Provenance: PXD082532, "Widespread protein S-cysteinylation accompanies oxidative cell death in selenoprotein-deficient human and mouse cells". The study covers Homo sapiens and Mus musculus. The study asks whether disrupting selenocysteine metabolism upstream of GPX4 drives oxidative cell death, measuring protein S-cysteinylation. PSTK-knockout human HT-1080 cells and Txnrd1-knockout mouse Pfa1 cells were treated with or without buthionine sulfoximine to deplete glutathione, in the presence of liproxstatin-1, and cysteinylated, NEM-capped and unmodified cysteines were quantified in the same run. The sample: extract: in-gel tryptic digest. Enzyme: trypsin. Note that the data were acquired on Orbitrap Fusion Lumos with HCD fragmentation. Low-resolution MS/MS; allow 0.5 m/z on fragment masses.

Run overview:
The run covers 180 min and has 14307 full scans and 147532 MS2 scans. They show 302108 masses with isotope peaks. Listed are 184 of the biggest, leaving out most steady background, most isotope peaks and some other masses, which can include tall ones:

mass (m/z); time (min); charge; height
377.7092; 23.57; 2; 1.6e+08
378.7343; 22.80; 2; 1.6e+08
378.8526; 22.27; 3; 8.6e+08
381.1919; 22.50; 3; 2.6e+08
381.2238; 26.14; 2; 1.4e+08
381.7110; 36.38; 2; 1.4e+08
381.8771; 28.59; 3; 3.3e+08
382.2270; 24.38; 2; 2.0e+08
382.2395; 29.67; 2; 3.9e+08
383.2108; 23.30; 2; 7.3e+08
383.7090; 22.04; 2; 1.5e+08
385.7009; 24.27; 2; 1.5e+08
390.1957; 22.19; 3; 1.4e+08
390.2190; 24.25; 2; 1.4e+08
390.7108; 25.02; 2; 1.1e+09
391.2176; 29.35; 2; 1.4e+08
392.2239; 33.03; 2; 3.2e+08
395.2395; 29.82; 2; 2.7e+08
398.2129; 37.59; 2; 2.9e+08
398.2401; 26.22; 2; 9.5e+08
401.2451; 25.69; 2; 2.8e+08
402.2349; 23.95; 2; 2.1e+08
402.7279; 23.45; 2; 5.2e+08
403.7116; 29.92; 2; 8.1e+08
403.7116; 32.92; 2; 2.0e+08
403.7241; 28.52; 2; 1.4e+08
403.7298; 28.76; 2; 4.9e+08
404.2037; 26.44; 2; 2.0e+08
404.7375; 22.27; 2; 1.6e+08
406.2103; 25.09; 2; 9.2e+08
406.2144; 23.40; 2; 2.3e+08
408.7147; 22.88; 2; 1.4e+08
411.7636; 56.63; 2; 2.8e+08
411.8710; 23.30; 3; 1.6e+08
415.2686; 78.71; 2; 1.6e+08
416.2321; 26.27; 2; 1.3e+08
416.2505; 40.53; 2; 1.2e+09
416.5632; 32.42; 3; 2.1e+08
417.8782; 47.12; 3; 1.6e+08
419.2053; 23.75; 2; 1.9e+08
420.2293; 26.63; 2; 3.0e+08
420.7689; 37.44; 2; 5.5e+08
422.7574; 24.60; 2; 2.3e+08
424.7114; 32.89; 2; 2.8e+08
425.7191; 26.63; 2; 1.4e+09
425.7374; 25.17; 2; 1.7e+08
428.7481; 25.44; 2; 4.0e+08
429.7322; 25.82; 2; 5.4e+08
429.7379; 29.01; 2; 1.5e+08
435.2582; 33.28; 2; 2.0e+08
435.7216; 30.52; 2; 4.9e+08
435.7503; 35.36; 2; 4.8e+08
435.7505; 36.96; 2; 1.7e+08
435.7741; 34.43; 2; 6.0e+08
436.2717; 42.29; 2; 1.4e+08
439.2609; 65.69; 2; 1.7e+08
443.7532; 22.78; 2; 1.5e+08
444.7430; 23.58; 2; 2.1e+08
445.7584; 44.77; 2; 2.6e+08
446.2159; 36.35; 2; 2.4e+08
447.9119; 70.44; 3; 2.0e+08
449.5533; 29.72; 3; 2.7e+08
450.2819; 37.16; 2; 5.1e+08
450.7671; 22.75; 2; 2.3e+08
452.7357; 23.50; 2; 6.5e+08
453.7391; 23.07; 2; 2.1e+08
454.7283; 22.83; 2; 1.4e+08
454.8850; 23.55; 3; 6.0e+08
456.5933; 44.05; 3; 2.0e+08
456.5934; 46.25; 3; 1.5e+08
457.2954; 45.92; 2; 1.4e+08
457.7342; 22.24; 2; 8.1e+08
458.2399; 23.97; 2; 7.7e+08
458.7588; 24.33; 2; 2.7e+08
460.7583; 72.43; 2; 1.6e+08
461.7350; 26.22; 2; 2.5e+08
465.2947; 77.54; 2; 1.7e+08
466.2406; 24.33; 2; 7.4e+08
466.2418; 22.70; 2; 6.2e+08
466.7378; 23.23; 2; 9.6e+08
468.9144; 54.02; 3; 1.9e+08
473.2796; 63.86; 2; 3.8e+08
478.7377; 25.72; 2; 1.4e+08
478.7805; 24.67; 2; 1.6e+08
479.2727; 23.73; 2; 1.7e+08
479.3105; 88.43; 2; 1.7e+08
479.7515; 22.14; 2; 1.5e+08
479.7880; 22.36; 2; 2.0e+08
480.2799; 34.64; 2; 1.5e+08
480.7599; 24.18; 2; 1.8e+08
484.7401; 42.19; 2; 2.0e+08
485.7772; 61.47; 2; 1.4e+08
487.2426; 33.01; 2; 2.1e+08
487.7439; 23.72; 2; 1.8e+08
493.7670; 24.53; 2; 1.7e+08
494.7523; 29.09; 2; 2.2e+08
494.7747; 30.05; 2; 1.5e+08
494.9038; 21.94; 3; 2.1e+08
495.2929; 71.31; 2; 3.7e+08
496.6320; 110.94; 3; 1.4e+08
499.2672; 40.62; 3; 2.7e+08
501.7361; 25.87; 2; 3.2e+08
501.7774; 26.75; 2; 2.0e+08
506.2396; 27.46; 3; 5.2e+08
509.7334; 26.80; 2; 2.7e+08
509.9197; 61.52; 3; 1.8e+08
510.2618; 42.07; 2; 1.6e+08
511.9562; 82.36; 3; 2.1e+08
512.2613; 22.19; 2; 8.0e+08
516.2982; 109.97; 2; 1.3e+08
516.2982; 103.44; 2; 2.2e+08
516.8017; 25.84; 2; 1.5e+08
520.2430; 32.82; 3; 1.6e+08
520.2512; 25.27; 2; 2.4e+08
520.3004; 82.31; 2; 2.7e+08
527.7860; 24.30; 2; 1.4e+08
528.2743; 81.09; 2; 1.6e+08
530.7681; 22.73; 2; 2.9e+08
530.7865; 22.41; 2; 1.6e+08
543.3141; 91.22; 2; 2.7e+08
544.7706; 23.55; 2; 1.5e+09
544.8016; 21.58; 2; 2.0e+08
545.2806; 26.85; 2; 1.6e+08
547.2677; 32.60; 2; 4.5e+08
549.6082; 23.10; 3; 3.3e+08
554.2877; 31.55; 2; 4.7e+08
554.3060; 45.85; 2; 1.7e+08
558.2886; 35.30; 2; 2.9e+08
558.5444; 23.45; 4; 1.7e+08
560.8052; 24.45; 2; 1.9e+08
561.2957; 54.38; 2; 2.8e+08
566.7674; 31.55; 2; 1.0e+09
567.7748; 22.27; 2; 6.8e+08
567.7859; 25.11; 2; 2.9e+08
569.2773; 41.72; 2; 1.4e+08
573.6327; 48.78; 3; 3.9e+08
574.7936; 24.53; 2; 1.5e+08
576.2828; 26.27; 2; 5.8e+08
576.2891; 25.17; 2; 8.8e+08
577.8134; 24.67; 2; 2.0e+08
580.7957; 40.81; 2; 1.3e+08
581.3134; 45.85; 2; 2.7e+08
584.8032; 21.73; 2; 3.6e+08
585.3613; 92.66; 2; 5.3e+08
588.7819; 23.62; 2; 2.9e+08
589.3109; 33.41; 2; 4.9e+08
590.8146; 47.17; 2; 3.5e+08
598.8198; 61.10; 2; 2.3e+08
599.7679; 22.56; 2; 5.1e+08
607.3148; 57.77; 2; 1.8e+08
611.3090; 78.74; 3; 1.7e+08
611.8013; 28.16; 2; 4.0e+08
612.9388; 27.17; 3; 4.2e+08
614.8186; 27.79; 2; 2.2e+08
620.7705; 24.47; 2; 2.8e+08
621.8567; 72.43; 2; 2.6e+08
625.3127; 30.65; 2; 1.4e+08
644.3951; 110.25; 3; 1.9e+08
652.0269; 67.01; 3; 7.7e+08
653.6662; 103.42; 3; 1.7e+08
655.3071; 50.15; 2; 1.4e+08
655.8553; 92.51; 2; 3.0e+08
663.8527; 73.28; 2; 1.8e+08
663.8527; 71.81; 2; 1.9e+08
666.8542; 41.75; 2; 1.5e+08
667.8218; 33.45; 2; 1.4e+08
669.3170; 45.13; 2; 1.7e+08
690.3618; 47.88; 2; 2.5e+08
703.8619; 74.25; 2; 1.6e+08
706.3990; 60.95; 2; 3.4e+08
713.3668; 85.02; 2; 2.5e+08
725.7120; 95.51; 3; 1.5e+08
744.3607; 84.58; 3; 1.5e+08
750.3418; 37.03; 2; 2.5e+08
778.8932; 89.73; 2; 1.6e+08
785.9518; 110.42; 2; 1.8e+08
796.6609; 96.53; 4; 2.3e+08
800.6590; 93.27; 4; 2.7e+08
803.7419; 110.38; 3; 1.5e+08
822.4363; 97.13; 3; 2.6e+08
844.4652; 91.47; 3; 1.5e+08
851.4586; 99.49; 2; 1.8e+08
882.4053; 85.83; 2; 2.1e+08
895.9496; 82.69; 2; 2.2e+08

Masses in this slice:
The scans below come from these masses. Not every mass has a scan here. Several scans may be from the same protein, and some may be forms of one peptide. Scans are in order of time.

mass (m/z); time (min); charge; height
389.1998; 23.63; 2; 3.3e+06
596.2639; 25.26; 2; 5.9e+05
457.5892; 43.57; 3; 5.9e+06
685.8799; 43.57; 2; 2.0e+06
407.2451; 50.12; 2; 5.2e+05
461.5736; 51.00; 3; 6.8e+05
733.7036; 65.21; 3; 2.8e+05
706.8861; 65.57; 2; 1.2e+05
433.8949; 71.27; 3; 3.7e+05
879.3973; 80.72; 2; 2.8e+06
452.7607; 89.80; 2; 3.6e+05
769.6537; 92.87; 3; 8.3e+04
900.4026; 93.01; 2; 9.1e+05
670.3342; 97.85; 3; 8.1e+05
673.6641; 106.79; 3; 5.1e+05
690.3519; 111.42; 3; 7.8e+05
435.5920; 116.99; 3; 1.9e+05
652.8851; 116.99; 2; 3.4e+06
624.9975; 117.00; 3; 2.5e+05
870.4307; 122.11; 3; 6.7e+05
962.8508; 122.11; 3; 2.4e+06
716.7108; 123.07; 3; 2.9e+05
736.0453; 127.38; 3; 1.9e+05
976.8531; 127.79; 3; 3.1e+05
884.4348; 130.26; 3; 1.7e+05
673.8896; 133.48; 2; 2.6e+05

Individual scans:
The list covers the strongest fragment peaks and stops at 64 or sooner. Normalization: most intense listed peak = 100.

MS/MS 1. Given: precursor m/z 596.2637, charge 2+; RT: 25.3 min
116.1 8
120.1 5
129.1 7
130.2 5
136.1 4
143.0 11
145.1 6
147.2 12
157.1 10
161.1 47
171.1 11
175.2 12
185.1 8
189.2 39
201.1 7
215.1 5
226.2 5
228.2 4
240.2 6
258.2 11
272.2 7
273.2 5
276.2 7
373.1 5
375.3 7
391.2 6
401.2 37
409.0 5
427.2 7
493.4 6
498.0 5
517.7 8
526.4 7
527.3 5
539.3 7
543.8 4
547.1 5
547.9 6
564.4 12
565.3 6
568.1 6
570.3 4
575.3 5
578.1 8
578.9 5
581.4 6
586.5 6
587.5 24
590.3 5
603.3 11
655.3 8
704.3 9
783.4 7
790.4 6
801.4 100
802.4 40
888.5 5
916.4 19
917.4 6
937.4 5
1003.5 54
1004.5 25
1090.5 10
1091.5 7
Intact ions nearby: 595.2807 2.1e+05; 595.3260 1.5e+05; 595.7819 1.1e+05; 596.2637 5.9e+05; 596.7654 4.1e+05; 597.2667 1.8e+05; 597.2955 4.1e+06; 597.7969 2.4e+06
ID: TSSDPTC[Nethylmaleimide]VEK - near certain, 99%
Peak labels: 129.1: y1-18; 147.2: y1; 161.1: a2; 171.1: b2-18; 189.2: b2; 258.2: b3-18 or y2-18; 373.1: b4-18; 375.3: y3; 391.2: b4; 401.2: y6^2; 587.5: p-18^2; 603.3: y4; 704.3: y5; 783.4: y6-18; 801.4: y6; 802.4: y6 isotope; 916.4: y7 or b8; 1003.5: y8; 1004.5: y8 isotope; 1090.5: y9; 1091.5: y9 isotope

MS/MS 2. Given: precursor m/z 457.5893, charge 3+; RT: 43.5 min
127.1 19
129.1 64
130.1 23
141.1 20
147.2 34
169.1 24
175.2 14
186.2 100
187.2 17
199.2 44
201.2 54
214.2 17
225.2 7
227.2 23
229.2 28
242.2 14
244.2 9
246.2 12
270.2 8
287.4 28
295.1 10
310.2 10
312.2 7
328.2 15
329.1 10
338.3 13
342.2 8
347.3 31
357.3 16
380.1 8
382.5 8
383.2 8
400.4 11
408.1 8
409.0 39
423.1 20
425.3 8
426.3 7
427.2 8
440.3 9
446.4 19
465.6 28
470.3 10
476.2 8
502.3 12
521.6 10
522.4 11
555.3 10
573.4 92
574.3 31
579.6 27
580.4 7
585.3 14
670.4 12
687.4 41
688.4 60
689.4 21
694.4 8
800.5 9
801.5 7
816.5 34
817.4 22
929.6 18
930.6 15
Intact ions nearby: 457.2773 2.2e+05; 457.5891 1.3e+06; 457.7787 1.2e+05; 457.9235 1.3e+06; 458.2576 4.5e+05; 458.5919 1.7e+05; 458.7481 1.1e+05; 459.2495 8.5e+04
ID: NVDILKDPETVK - near certain, 99%
Peak labels: 129.1: y1-18; 147.2: y1; 186.2: a2; 214.2: b2; 229.2: y2-17; 246.2: y2; 287.4: y5^2; 312.2: b3-17; 342.2: b6^2; 347.3: y3; 409.0: y7^2; 465.6: y8^2; 476.2: y4; 555.3: b5; 573.4: y5; 574.3: y5 isotope; 579.6: y10^2; 670.4: y6-18; 688.4: y6; 689.4: y6 isotope; 816.5: y7; 817.4: y7 isotope; 929.6: y8

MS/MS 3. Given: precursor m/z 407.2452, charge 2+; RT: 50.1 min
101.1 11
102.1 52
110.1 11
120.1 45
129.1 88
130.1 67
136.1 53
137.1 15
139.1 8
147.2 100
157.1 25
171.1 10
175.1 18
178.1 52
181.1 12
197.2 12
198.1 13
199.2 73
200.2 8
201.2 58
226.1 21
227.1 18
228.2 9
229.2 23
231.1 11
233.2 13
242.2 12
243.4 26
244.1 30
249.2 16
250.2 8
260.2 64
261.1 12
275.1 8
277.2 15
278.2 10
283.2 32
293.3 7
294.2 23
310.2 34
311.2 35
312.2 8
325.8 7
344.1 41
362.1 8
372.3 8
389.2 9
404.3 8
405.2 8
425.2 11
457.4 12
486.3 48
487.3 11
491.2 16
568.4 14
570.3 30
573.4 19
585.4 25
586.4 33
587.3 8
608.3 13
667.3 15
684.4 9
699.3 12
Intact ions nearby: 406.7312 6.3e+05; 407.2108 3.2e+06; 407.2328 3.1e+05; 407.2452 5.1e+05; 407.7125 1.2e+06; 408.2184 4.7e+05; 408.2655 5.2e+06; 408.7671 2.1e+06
ID: DLNVKPK - toss-up, 60%
Peak labels: 129.1: y1-18; 147.2: y1; 201.2: a2; 226.1: y2-18; 229.2: b2; 244.1: y2; 293.3: y5^2; 372.3: y3; 425.2: b4-17; 568.4: y5-17; 570.3: b5; 585.4: y5; 667.3: b6

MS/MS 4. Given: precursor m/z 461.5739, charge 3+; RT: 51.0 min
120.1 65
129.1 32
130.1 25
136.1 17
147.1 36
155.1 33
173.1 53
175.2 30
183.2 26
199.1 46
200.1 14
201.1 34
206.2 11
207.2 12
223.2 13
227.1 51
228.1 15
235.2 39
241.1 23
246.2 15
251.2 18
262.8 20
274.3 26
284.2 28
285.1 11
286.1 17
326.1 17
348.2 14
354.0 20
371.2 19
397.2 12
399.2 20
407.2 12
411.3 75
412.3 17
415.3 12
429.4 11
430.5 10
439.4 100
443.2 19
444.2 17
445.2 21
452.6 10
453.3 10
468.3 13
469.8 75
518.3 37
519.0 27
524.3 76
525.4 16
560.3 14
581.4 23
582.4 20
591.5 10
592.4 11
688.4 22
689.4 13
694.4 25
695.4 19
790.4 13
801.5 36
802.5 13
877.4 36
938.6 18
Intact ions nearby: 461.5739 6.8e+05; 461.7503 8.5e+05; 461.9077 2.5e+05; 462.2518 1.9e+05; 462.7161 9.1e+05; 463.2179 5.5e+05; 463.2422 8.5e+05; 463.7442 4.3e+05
ID: [Acetyl]-SAFPHLQDAQVK - very likely, 85%
Peak labels: 120.1: immonium F; 129.1: y1-18; 147.1: y1; 173.1: a2; 183.2: b2-18; 201.1: b2; 223.2: y4^2 or b4^2; 246.2: y2; 348.2: b3 or b6^2; 445.2: y4 or b4; 469.8: y8^2 or b8^2; 518.3: y9^2; 560.3: y5; 688.4: y6; 801.5: y7; 802.5: y7 isotope; 938.6: y8 or b8

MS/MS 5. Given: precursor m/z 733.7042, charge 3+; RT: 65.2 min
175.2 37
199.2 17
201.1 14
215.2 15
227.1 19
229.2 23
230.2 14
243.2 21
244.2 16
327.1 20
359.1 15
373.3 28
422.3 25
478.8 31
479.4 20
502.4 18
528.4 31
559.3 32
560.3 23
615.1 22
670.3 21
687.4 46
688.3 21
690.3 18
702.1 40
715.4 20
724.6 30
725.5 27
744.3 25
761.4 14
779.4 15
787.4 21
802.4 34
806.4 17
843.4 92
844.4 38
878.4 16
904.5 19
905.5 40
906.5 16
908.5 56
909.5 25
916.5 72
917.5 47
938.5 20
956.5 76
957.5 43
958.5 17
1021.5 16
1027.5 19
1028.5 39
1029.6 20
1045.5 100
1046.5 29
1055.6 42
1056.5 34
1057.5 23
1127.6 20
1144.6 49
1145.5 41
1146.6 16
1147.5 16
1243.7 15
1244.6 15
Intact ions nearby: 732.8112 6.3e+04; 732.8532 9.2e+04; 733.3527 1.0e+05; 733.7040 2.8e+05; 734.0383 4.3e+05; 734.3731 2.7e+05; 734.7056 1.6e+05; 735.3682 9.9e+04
ID: [Acetyl]-M[Oxidation]AKPEEVLVVENDQGEVVR - very likely, 90%
Peak labels: 175.2: y1; 373.3: y3; 422.3: b7^2; 478.8: b8^2; 502.4: y4; 528.4: b9^2; 559.3: y5; 687.4: y6; 688.3: y6 isotope; 690.3: b12-18^2; 744.3: b6; 802.4: y7; 843.4: b7; 844.4: b7 isotope; 916.5: y8; 917.5: y8 isotope; 938.5: b8-18; 956.5: b8; 957.5: b8 isotope; 1045.5: y9; 1046.5: y9 isotope; 1055.6: b9; 1056.5: b9 isotope; 1127.6: y10-17; 1144.6: y10; 1145.5: y10 isotope; 1243.7: y11

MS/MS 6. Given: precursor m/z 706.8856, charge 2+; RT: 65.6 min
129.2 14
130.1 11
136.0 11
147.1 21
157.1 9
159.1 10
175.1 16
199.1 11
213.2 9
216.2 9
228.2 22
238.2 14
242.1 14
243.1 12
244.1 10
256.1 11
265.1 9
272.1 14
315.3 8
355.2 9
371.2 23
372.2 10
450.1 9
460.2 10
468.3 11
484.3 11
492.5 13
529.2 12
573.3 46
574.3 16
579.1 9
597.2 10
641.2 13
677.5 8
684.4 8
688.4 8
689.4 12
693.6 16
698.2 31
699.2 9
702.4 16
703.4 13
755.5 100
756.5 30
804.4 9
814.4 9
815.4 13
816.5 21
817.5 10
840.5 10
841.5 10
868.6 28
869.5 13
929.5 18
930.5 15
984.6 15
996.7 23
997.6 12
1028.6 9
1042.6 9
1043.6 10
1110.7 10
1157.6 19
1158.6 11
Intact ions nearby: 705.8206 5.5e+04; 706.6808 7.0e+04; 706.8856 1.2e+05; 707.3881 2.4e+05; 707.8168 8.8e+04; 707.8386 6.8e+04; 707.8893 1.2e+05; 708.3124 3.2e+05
Against scan 2, this peptide measures about 42.01 Da heavier. The peaks in common include scan 2's y1, y5, y6, y7 and y8. Shifted by that mass: that scan's b2 to 256.1.
ID: [Acetyl]-NVDILKDPETVK - very likely, 90%
Peak labels: 129.2: y1-18 or a1; 147.1: y1; 157.1: b1; 228.2: y2-18 or a2; 238.2: b2-18; 256.1: b2; 371.2: b3; 484.3: b4; 573.3: y5; 574.3: y5 isotope; 688.4: y6; 698.2: p-18^2; 816.5: y7; 817.5: y7 isotope; 840.5: b7; 929.5: y8; 1042.6: y9; 1157.6: y10; 1158.6: y10 isotope

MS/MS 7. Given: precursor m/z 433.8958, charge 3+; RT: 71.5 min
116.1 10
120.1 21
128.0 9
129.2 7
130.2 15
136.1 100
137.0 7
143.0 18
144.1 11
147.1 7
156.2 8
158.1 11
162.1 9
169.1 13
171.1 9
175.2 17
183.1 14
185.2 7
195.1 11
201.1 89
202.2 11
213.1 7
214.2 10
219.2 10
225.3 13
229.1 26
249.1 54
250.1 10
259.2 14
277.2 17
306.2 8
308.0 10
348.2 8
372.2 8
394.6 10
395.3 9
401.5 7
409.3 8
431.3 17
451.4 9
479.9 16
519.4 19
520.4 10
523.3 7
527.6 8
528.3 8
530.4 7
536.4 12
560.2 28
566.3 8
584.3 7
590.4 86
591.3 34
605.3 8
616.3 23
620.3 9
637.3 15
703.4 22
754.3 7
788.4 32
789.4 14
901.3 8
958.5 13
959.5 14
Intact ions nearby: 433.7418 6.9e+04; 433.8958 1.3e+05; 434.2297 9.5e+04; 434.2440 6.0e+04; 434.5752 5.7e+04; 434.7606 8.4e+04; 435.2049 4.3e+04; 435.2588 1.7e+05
ID: DLLGLC[Nethylmaleimide]EQKR - near certain, 99%
Peak labels: 158.1: y1-17; 175.2: y1; 201.1: a2; 229.1: b2; 394.6: y5^2; 431.3: y3; 451.4: y6^2; 479.9: y7^2; 536.4: y8^2; 560.2: y4; 788.4: y5; 789.4: y5 isotope; 901.3: y6; 958.5: y7

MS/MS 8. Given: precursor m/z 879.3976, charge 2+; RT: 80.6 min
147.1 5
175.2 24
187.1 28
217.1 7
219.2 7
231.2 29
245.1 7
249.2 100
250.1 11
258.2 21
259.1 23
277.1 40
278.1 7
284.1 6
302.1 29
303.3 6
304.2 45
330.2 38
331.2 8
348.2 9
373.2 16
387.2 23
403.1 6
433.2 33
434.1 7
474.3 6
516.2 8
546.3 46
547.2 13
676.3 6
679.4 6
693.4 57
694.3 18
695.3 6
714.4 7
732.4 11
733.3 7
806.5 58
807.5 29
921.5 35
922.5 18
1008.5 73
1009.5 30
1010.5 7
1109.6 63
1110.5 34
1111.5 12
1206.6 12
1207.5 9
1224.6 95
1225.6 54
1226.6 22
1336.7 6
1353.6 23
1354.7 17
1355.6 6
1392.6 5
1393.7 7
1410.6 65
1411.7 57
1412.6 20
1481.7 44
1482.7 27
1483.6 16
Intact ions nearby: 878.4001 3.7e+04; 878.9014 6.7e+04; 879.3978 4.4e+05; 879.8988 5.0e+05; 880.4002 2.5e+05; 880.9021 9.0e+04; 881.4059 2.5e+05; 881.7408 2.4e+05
ID: EFAGEDTSDLFLEER - near certain, 99%
Peak labels: 175.2: y1; 249.2: a2; 259.1: b2-18; 277.1: b2; 304.2: y2; 330.2: b3-18; 348.2: b3; 387.2: b4-18; 433.2: y3; 434.1: y3 isotope; 516.2: b5-18; 546.3: y4; 547.2: y4 isotope; 676.3: y5-17; 693.4: y5; 694.3: y5 isotope; 732.4: b7-18 or y13-18^2; 806.5: y6; 807.5: y6 isotope; 921.5: y7; 922.5: y7 isotope; 1008.5: y8; 1009.5: y8 isotope; 1109.6: y9; 1110.5: y9 isotope; 1206.6: y10-18; 1224.6: y10; 1225.6: y10 isotope; 1336.7: y11-17; 1353.6: y11; 1354.7: y11 isotope; 1392.6: y12-18; 1393.7: y12-17; 1410.6: y12; 1411.7: y12 isotope; 1481.7: y13; 1482.7: y13 isotope

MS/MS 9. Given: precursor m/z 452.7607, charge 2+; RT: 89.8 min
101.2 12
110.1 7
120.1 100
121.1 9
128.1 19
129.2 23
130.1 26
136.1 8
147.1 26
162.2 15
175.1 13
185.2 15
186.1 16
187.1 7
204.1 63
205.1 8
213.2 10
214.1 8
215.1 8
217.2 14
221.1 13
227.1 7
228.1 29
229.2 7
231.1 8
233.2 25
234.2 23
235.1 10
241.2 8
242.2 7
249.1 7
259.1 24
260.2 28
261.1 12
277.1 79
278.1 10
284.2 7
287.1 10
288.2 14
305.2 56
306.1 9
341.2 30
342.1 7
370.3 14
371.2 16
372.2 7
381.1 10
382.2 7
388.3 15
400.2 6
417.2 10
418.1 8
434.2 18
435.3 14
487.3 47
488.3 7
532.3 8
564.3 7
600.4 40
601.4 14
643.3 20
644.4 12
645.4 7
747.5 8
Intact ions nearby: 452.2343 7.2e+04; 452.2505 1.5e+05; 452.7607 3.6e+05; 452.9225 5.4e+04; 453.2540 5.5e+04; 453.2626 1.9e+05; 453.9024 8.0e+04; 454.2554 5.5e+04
ID: [Acetyl]-DFLVQIK - likely, 70%
Peak labels: 120.1: immonium F; 129.2: y1-18; 130.1: a1 or y1-17; 147.1: y1; 260.2: y2; 277.1: a2; 287.1: b2-18; 305.2: b2; 370.3: y3-18; 371.2: y3-17; 388.3: y3; 400.2: b3-18; 487.3: y4; 488.3: y4 isotope; 600.4: y5; 601.4: y5 isotope; 645.4: b5; 747.5: y6

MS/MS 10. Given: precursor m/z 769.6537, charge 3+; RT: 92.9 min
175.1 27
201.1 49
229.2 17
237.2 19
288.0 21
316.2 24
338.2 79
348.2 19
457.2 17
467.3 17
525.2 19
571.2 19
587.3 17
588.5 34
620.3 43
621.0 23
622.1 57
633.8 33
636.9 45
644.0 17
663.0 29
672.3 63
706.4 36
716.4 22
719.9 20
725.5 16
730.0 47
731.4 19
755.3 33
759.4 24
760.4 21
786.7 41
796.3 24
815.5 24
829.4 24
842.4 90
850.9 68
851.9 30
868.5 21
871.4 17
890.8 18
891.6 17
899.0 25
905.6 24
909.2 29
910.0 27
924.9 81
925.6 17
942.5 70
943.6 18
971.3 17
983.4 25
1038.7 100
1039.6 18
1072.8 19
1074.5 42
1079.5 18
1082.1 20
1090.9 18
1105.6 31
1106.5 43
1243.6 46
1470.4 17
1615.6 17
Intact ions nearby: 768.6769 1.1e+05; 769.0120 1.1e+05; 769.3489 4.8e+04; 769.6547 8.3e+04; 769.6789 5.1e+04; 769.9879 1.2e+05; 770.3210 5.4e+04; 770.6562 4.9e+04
ID: GSSC[Nethylmaleimide]FEC[Nethylmaleimide]THYQSFLEYR - near certain, 99%
Peak labels: 175.1: y1; 338.2: y2; 467.3: y3; 622.1: y9^2; 672.3: y10^2; 786.7: y11^2; 850.9: y12^2; 924.9: y13^2; 942.5: y7; 943.6: y7 isotope; 1038.7: y14^2; 1082.1: y15^2; 1105.6: y8

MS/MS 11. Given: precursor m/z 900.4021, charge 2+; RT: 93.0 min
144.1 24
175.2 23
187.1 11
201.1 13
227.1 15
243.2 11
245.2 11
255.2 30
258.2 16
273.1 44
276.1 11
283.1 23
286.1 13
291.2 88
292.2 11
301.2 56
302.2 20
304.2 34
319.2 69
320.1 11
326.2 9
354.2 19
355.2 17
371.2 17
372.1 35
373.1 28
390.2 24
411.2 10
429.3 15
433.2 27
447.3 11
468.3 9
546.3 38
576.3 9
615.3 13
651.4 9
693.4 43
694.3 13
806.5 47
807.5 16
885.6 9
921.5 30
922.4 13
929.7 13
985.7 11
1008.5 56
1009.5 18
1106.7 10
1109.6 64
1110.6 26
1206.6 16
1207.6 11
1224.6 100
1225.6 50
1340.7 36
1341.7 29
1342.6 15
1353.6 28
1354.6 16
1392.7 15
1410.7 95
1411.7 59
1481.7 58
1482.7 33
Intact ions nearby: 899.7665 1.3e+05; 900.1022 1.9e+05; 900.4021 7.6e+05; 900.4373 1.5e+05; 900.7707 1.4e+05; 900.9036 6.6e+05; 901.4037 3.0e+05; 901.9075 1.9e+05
Relative to scan 8, the neutral mass is about 42.01 Da heavier. Shared peaks include that scan's y6, y7, y8, y9, y10, y11, y12 and y13. Moved by the same mass: that scan's b2 to 319.2, b3 to 390.2.
ID: [Acetyl]-EFAGEDTSDLFLEER - toss-up, 50%
Peak labels: 144.1: a1; 175.2: y1; 286.1: y2-18; 291.2: a2; 301.2: b2-18; 304.2: y2; 319.2: b2; 372.1: b3-18; 390.2: b3; 429.3: b4-18; 433.2: y3; 447.3: b4; 546.3: y4; 576.3: b5; 693.4: y5; 694.3: y5 isotope; 806.5: y6; 807.5: y6 isotope; 921.5: y7; 922.4: y7 isotope; 1008.5: y8; 1009.5: y8 isotope; 1109.6: y9; 1110.6: y9 isotope; 1206.6: y10-18; 1224.6: y10; 1225.6: y10 isotope; 1353.6: y11; 1354.6: y11 isotope; 1392.7: y12-18; 1410.7: y12; 1411.7: y12 isotope; 1481.7: y13; 1482.7: y13 isotope

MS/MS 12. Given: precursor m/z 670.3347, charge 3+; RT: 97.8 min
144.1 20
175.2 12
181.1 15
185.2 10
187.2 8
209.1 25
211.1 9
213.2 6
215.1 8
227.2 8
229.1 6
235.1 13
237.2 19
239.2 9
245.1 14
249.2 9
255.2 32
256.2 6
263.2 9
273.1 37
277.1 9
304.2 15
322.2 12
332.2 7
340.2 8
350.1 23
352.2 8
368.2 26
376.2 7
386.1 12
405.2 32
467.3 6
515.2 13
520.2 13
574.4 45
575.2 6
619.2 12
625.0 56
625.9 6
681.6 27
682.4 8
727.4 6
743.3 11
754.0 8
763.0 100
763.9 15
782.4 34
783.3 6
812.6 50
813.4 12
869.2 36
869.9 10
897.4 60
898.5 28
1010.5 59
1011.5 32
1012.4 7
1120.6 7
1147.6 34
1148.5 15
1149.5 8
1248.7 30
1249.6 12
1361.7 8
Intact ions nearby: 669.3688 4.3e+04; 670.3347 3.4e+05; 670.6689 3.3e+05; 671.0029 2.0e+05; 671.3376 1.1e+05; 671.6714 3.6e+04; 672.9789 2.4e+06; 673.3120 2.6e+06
ID: [Acetyl]-ETLVYLTHLDYVDTER - likely, 80%
Peak labels: 144.1: a1; 175.2: y1; 245.1: a2; 255.2: b2-18; 273.1: b2; 304.2: y2; 368.2: b3-18; 386.1: b3; 405.2: y3; 467.3: b4-18; 520.2: y4; 574.4: y9^2; 619.2: y5; 625.0: y10^2; 681.6: y11^2; 743.3: b6-18; 754.0: y12-18^2; 763.0: y12^2; 782.4: y6; 783.3: y6 isotope; 812.6: y13^2; 869.2: y14^2; 897.4: y7; 898.5: y7 isotope; 1010.5: y8; 1011.5: y8 isotope; 1147.6: y9; 1148.5: y9 isotope; 1248.7: y10; 1249.6: y10 isotope; 1361.7: y11

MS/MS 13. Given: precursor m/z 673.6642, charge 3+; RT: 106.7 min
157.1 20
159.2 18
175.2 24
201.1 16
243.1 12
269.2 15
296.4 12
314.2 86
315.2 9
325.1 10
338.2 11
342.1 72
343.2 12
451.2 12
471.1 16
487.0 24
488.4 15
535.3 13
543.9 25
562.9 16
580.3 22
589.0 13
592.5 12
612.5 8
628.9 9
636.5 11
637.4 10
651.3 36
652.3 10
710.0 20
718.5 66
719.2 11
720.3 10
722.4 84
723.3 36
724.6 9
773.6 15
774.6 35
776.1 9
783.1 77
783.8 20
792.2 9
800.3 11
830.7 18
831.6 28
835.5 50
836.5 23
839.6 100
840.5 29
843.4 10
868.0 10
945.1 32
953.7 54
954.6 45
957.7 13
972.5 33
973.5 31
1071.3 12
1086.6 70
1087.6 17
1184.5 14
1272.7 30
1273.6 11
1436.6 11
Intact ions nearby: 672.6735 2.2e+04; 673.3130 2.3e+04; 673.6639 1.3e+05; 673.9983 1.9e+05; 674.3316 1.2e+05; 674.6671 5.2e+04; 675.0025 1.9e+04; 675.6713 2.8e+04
ID: IC[Nethylmaleimide]LEYWNHLAAELYR - near certain, 99%
Peak labels: 157.1: y1-18; 159.2: immonium W; 175.2: y1; 314.2: a2; 325.1: y8^3 or b2-17; 338.2: y2; 342.1: b2; 451.2: y3; 487.0: y8^2; 543.9: y9^2; 580.3: y4; 651.3: y5; 652.3: y5 isotope; 718.5: y11^2; 722.4: y6; 723.3: y6 isotope; 783.1: y12^2; 835.5: y7; 836.5: y7 isotope; 839.6: y13^2; 953.7: y14^2; 972.5: y8; 1086.6: y9; 1087.6: y9 isotope; 1184.5: b8; 1272.7: y10; 1273.6: y10 isotope

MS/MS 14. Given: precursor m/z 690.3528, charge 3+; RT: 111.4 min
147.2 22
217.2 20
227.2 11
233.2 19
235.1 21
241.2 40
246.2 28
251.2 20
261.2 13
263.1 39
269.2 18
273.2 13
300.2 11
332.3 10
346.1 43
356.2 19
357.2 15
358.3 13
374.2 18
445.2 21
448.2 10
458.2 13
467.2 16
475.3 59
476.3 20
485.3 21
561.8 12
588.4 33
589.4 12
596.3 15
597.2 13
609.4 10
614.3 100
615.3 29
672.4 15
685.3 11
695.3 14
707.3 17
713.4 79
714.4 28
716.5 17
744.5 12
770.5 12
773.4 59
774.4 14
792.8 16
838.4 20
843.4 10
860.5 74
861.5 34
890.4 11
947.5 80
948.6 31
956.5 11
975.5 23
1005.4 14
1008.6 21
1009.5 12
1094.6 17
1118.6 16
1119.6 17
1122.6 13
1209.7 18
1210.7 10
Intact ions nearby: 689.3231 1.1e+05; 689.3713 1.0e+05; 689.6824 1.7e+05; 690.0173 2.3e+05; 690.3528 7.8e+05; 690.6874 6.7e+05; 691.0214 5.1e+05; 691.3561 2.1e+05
ID: [Acetyl]-LLSEEVFDFSSGQITQVK - likely, 70%
Peak labels: 147.2: y1; 241.2: a2; 246.2: y2; 251.2: b2-18; 269.2: b2; 356.2: b3; 374.2: y3; 467.2: b4-18; 475.3: y4; 476.3: y4 isotope; 485.3: b4; 561.8: b9^2; 588.4: y5; 589.4: y5 isotope; 614.3: b5; 615.3: b5 isotope; 695.3: b6-18; 713.4: b6; 714.4: b6 isotope; 716.5: y6; 773.4: y7; 774.4: y7 isotope; 792.8: y14^2; 843.4: y8-17 or b7-17; 860.5: y8 or b7; 947.5: y9; 948.6: y9 isotope; 975.5: b8; 1094.6: y10; 1122.6: b9; 1209.7: y11 or b10

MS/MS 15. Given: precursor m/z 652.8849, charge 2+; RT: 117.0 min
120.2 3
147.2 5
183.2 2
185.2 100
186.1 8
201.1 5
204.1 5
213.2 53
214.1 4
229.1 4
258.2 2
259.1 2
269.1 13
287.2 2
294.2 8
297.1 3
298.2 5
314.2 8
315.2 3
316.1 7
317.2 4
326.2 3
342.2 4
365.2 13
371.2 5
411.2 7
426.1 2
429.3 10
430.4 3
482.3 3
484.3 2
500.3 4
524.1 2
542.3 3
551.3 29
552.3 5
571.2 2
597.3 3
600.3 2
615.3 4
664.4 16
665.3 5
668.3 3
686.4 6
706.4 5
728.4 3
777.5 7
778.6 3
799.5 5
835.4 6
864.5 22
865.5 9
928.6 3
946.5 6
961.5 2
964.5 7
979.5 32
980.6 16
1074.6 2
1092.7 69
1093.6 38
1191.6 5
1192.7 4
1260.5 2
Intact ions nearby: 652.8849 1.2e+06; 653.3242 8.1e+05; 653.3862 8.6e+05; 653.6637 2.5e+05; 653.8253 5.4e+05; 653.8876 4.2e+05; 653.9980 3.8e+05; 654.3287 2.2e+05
ID: LVLDSIIWAFK - near certain, 99%
Peak labels: 120.2: immonium F; 147.2: y1; 185.2: a2; 213.2: b2; 294.2: y2; 326.2: b3; 365.2: y3; 551.3: y4; 552.3: y4 isotope; 664.4: y5; 665.3: y5 isotope; 777.5: y6; 778.6: y6 isotope; 864.5: y7; 865.5: y7 isotope; 961.5: y8-18; 979.5: y8; 980.6: y8 isotope; 1074.6: y9-18; 1092.7: y9; 1093.6: y9 isotope; 1191.6: y10; 1192.7: y10 isotope

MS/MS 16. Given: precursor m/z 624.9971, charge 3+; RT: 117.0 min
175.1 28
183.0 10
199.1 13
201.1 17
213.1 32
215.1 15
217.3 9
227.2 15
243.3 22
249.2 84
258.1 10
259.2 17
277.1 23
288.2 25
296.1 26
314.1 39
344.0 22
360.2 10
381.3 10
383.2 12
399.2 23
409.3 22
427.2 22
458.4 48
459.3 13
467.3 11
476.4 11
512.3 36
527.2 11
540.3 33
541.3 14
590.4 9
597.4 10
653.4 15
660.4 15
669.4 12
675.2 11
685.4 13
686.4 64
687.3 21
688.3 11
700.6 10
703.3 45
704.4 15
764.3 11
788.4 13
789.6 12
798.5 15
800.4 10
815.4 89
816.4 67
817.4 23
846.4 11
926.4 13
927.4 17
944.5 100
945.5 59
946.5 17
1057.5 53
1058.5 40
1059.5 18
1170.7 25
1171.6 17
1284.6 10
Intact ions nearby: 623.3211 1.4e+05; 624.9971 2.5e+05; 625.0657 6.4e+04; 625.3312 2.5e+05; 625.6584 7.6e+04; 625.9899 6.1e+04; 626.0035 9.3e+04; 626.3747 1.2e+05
ID: YLPDTLLLEEC[Nethylmaleimide]GLLR - near certain, 99%
Peak labels: 175.1: y1; 201.1: y3^2; 249.2: a2; 259.2: b2-18; 277.1: b2; 288.2: y2; 458.4: y4; 459.3: y4 isotope; 590.4: b5; 685.4: b6-18; 686.4: y5; 687.3: y5 isotope; 703.3: b6; 704.4: b6 isotope; 798.5: b7-18 or y6-17; 815.4: y6; 927.4: y7-17; 944.5: y7; 945.5: y7 isotope; 1057.5: y8; 1058.5: y8 isotope; 1170.7: y9; 1171.6: y9 isotope

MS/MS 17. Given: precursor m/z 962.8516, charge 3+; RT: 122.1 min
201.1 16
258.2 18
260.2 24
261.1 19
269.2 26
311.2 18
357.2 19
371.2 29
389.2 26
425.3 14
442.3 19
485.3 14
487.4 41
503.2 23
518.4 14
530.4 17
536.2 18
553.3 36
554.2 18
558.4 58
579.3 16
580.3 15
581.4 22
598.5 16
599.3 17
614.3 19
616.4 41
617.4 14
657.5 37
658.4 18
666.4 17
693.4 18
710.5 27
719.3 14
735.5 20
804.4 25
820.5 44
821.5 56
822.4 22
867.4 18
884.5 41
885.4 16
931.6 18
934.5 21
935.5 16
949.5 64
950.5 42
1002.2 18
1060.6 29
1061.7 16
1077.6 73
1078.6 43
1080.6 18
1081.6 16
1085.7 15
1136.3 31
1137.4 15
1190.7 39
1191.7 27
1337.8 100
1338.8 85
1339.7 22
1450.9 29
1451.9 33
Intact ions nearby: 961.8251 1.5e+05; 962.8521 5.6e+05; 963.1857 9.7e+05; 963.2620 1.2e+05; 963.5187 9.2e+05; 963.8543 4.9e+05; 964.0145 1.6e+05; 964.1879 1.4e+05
ID: ISTSLNPGNPVNNQIFLQEYVANLLK - near certain, 99%
Peak labels: 201.1: b2; 260.2: y2; 371.2: b4-18; 389.2: b4; 487.4: y4; 558.4: y5; 599.3: b6-17; 616.4: b6; 617.4: b6 isotope; 657.5: y6; 658.4: y6 isotope; 820.5: y7; 867.4: b9-17; 884.5: b9; 885.4: b9 isotope; 931.6: y8-18; 949.5: y8; 950.5: y8 isotope; 1002.2: y17^2; 1060.6: y9-17; 1061.7: y9-17 isotope; 1077.6: y9; 1078.6: y9 isotope; 1080.6: b11; 1136.3: y20^2; 1190.7: y10; 1191.7: y10 isotope; 1337.8: y11; 1338.8: y11 isotope; 1450.9: y12

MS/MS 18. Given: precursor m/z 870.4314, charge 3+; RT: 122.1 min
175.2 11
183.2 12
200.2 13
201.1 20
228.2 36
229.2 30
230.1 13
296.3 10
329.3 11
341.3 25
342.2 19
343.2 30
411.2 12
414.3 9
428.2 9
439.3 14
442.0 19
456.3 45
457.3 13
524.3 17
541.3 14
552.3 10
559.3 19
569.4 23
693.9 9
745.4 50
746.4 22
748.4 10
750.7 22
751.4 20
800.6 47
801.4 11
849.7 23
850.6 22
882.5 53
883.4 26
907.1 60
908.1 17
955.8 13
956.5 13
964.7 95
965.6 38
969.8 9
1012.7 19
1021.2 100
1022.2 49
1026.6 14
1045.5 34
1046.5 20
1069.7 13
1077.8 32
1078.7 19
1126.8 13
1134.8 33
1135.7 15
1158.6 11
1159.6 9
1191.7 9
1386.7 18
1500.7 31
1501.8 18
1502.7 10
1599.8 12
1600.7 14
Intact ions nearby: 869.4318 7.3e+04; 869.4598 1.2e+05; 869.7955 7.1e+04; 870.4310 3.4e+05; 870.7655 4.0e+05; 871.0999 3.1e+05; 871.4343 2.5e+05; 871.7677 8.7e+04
ID: LDINLLDNVVNC[Nethylmaleimide]LYHGEGAQQR - near certain, 99%
Peak labels: 175.2: y1; 201.1: a2; 414.3: y3-17; 439.3: b4-17; 442.0: y8^2; 456.3: b4; 457.3: b4 isotope; 541.3: y5-18; 552.3: b5-17; 559.3: y5; 569.4: b5; 693.9: y11^2; 745.4: y7; 746.4: y7 isotope; 750.7: y12^2 or y19-18^3; 800.6: y13^2; 882.5: y8; 883.4: y8 isotope; 907.1: y15^2; 964.7: y16^2; 1021.2: y17^2; 1045.5: y9; 1046.5: y9 isotope; 1077.8: y18^2; 1134.8: y19^2; 1158.6: y10; 1159.6: y10 isotope; 1386.7: y11; 1500.7: y12; 1501.8: y12 isotope; 1599.8: y13; 1600.7: y13 isotope

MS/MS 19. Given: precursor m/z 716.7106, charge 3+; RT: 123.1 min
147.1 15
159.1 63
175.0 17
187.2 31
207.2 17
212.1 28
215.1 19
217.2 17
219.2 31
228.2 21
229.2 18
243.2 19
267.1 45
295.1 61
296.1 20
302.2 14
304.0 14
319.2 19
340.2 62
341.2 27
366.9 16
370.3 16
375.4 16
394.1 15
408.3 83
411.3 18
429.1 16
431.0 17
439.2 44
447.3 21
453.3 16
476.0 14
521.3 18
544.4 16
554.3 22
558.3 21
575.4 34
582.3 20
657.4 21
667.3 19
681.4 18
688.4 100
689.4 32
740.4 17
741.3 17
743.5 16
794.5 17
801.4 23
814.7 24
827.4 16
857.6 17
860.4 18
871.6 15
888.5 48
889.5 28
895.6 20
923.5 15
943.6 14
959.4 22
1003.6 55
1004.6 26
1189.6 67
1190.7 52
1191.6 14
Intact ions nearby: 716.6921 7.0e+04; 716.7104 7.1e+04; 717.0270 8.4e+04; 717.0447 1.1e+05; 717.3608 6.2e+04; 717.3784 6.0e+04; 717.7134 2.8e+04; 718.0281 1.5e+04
ID: YMLLPNQVWDSIIQQATK - near certain, 99%
Peak labels: 147.1: y1; 159.1: immonium W; 267.1: a2; 295.1: b2; 302.2: y3-17; 319.2: y3; 408.3: b3; 447.3: y4; 521.3: b4; 558.3: y5-17; 575.4: y5; 688.4: y6; 689.4: y6 isotope; 801.4: y7; 814.7: y14^2; 860.4: b7; 888.5: y8; 889.5: y8 isotope; 959.4: b8; 1003.6: y9; 1004.6: y9 isotope; 1189.6: y10; 1190.7: y10 isotope

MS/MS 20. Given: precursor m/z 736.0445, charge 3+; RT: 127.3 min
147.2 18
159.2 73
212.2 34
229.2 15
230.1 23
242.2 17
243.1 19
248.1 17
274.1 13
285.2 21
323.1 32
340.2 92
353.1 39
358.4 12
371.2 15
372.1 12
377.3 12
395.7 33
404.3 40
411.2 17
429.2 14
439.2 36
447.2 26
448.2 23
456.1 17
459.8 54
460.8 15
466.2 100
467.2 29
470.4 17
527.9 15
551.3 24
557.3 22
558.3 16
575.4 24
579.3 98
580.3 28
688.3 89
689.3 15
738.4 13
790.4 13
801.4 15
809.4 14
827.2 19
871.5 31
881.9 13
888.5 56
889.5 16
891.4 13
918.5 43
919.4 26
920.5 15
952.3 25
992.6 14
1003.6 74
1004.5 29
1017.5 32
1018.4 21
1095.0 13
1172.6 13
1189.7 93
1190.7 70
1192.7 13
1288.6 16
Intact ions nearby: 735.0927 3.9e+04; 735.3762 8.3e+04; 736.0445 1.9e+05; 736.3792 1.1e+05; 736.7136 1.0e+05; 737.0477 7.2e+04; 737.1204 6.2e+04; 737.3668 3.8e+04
Relative to scan 19, the neutral mass is about 58.00 Da heavier. Shared peaks include that scan's y1, y4, y5, y6, y7, y8, y9 and y10. Moved by the same mass: that scan's b2 to 353.1, b3 to 466.2, b4 to 579.3, b7 to 918.5, b8 to 1017.5.
ID: [Acetyl]-YM[Oxidation]LLPNQVWDSIIQQATK - very likely, 85%
Peak labels: 147.2: y1; 159.2: immonium W; 248.1: y2; 353.1: b2; 395.7: b6^2; 429.2: y4-18; 447.2: y4; 466.2: b3; 467.2: b3 isotope; 551.3: a4; 557.3: y5-18; 575.4: y5; 579.3: b4; 580.3: b4 isotope; 688.3: y6; 689.3: y6 isotope; 790.4: b6; 801.4: y7; 871.5: y15^2 or b14-18^2; 888.5: y8; 889.5: y8 isotope; 918.5: b7; 919.4: b7 isotope; 1003.6: y9; 1004.5: y9 isotope; 1017.5: b8; 1018.4: b8 isotope; 1189.7: y10; 1190.7: y10 isotope; 1288.6: y11

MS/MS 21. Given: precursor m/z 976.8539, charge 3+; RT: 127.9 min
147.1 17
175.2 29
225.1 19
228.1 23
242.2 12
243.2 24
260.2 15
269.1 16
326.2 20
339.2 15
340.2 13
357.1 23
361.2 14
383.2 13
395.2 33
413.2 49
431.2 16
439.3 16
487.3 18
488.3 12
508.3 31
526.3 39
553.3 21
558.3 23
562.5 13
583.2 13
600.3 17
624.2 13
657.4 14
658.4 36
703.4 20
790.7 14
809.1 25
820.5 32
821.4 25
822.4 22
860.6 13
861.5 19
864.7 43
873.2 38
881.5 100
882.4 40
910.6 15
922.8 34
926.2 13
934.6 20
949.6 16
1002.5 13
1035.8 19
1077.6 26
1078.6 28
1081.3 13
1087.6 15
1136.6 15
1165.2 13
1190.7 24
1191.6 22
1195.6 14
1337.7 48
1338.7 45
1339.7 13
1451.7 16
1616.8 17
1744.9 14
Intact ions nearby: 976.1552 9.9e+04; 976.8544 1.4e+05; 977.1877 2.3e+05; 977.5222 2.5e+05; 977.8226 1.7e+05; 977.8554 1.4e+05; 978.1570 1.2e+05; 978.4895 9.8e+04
Compared with scan 17, this peptide measures about 42.01 Da heavier. The peaks in common include scan 17's y5, y6, y7, y8, y9, y10, y11 and y17^2. Moved by the same mass: that scan's b2 to 243.2, b4 to 431.2, b6 to 658.4.
ID: [Acetyl]-ISTSLNPGNPVNNQIFLQEYVANLLK - very likely, 90%
Peak labels: 147.1: y1; 225.1: b2-18; 242.2: y2-18; 243.2: b2; 260.2: y2; 326.2: b3-18; 413.2: b4-18; 431.2: b4; 487.3: y4; 526.3: b5-18; 558.3: y5; 657.4: y6; 658.4: b6; 820.5: y7; 949.6: y8; 1002.5: y17^2; 1077.6: y9; 1078.6: y19-18^2; 1087.6: y19^2; 1190.7: y10; 1191.6: y10 isotope; 1337.7: y11; 1338.7: y11 isotope

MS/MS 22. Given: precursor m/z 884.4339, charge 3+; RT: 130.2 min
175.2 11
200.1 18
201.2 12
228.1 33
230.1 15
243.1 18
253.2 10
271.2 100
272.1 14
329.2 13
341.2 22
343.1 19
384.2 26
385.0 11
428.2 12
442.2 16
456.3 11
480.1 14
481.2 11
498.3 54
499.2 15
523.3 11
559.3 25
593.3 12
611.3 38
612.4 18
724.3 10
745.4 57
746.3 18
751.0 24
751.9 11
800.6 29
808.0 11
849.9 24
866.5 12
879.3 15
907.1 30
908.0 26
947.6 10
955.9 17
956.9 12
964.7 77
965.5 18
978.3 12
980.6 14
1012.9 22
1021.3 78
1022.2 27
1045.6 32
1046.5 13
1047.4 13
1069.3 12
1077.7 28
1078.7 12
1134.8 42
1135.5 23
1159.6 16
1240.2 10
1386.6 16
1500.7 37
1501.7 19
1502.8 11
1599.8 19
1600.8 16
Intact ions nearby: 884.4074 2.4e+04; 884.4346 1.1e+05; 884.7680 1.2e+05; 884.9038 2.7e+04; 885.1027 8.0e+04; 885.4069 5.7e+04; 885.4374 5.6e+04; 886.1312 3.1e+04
Relative to scan 18, the neutral mass is about 42.01 Da heavier. Recurring here: that scan's y12, y13, y13^2, y15^2, y16^2, y17^2, y18^2 and y19^2. Moved by the same mass: scan 18's b4 to 498.3, b5 to 611.3.
ID: [Acetyl]-LDINLLDNVVNC[Nethylmaleimide]LYHGEGAQQR - likely, 70%
Peak labels: 175.2: y1; 243.1: a2; 253.2: b2-18; 271.2: b2; 384.2: b3; 498.3: b4; 499.2: b4 isotope; 523.3: y9^2; 559.3: y5; 593.3: b5-18; 611.3: b5; 612.4: b5 isotope; 724.3: b6; 745.4: y7; 746.3: y7 isotope; 751.0: y12^2; 800.6: y13^2; 849.9: y14^2; 907.1: y15^2; 964.7: y16^2; 1021.3: y17^2; 1045.6: y9; 1046.5: y9 isotope; 1077.7: y18^2; 1134.8: y19^2; 1386.6: y11; 1500.7: y12; 1501.7: y12 isotope; 1599.8: y13; 1600.8: y13 isotope

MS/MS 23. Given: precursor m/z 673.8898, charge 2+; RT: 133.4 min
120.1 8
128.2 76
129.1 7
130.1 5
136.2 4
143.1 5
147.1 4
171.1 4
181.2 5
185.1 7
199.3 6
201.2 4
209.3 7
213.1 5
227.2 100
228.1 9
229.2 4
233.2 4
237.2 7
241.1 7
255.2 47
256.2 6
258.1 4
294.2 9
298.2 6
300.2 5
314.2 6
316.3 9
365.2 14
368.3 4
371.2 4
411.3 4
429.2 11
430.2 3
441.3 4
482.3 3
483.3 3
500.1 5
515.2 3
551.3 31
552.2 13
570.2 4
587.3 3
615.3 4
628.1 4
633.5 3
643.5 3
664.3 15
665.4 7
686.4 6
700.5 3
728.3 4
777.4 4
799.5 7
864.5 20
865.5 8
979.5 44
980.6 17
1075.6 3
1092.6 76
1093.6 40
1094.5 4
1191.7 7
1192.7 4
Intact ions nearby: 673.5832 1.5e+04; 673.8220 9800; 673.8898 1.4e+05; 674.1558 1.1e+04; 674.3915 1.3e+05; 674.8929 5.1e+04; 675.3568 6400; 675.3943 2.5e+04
Relative to scan 15, the neutral mass is about 42.01 Da heavier. Recurring here: that scan's y3, y4, y5, y6, y7, y8, y9 and y10. Moved by the same mass: that scan's b2 to 255.2, b3 to 368.3.
ID: [Acetyl]-LVLDSIIWAFK - likely, 70%
Peak labels: 120.1: immonium F; 128.2: a1; 147.1: y1; 227.2: a2; 237.2: b2-18; 255.2: b2; 294.2: y2; 365.2: y3; 368.3: b3; 483.3: b4; 551.3: y4; 552.2: y4 isotope; 570.2: b5; 664.3: y5; 777.4: y6; 864.5: y7; 865.5: y7 isotope; 979.5: y8; 980.6: y8 isotope; 1075.6: y9-17; 1092.6: y9; 1093.6: y9 isotope; 1191.7: y10; 1192.7: y10 isotope

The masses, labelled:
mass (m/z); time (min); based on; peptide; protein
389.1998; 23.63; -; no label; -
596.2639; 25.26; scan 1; TSSDPTC[Nethylmaleimide]VEK; XPO1
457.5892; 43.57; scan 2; NVDILKDPETVK; XPO1
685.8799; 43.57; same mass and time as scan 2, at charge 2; NVDILKDPETVK; XPO1
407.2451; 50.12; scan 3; DLNVKPK (uncertain); -
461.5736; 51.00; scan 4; [Acetyl]-SAFPHLQDAQVK; XPO1
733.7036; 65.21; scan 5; [Acetyl]-M[Oxidation]AKPEEVLVVENDQGEVVR; XPO1
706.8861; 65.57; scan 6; [Acetyl]-NVDILKDPETVK; XPO1
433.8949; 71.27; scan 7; DLLGLC[Nethylmaleimide]EQKR; XPO1
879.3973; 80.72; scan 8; EFAGEDTSDLFLEER; XPO1
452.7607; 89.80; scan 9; [Acetyl]-DFLVQIK (uncertain); XPO1, if the peptide is right
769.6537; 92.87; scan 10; GSSC[Nethylmaleimide]FEC[Nethylmaleimide]THYQSFLEYR; COMT
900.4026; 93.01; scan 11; [Acetyl]-EFAGEDTSDLFLEER (uncertain); XPO1, if the peptide is right
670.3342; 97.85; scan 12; [Acetyl]-ETLVYLTHLDYVDTER (uncertain); XPO1, if the peptide is right
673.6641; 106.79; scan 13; IC[Nethylmaleimide]LEYWNHLAAELYR; XPO1
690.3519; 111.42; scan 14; [Acetyl]-LLSEEVFDFSSGQITQVK (uncertain); XPO1, if the peptide is right
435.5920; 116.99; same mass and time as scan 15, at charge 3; LVLDSIIWAFK; XPO1
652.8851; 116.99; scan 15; LVLDSIIWAFK; XPO1
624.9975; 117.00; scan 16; YLPDTLLLEEC[Nethylmaleimide]GLLR; COMT
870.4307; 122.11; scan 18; LDINLLDNVVNC[Nethylmaleimide]LYHGEGAQQR; XPO1
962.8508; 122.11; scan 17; ISTSLNPGNPVNNQIFLQEYVANLLK; XPO1
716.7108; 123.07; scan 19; YMLLPNQVWDSIIQQATK; XPO1
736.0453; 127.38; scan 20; [Acetyl]-YM[Oxidation]LLPNQVWDSIIQQATK; XPO1
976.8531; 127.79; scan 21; [Acetyl]-ISTSLNPGNPVNNQIFLQEYVANLLK; XPO1
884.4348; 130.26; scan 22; [Acetyl]-LDINLLDNVVNC[Nethylmaleimide]LYHGEGAQQR (uncertain); XPO1, if the peptide is right
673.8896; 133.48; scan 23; [Acetyl]-LVLDSIIWAFK (uncertain); XPO1, if the peptide is right

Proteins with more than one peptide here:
- Scans 1, 2, 4, 5, 6, 7, 8, 13, 15, 17, 18, 19, 20 and 21: 11 peptides of Exportin-1 (XPO1, O14980, Homo sapiens). These scans cover residues 23-44, 113-122, 368-382, 424-442, 523-532, 657-686, 873-883, 958-995 and 1024-1038 of its 1071 residues. Scans 9, 11, 12, 14, 22 and 23 may belong here too.
- Scans 10 and 16: 2 peptides of Catechol O-methyltransferase (COMT, P21964, Homo sapiens). These scans cover residues 197-211 and 235-251 of its 271 residues.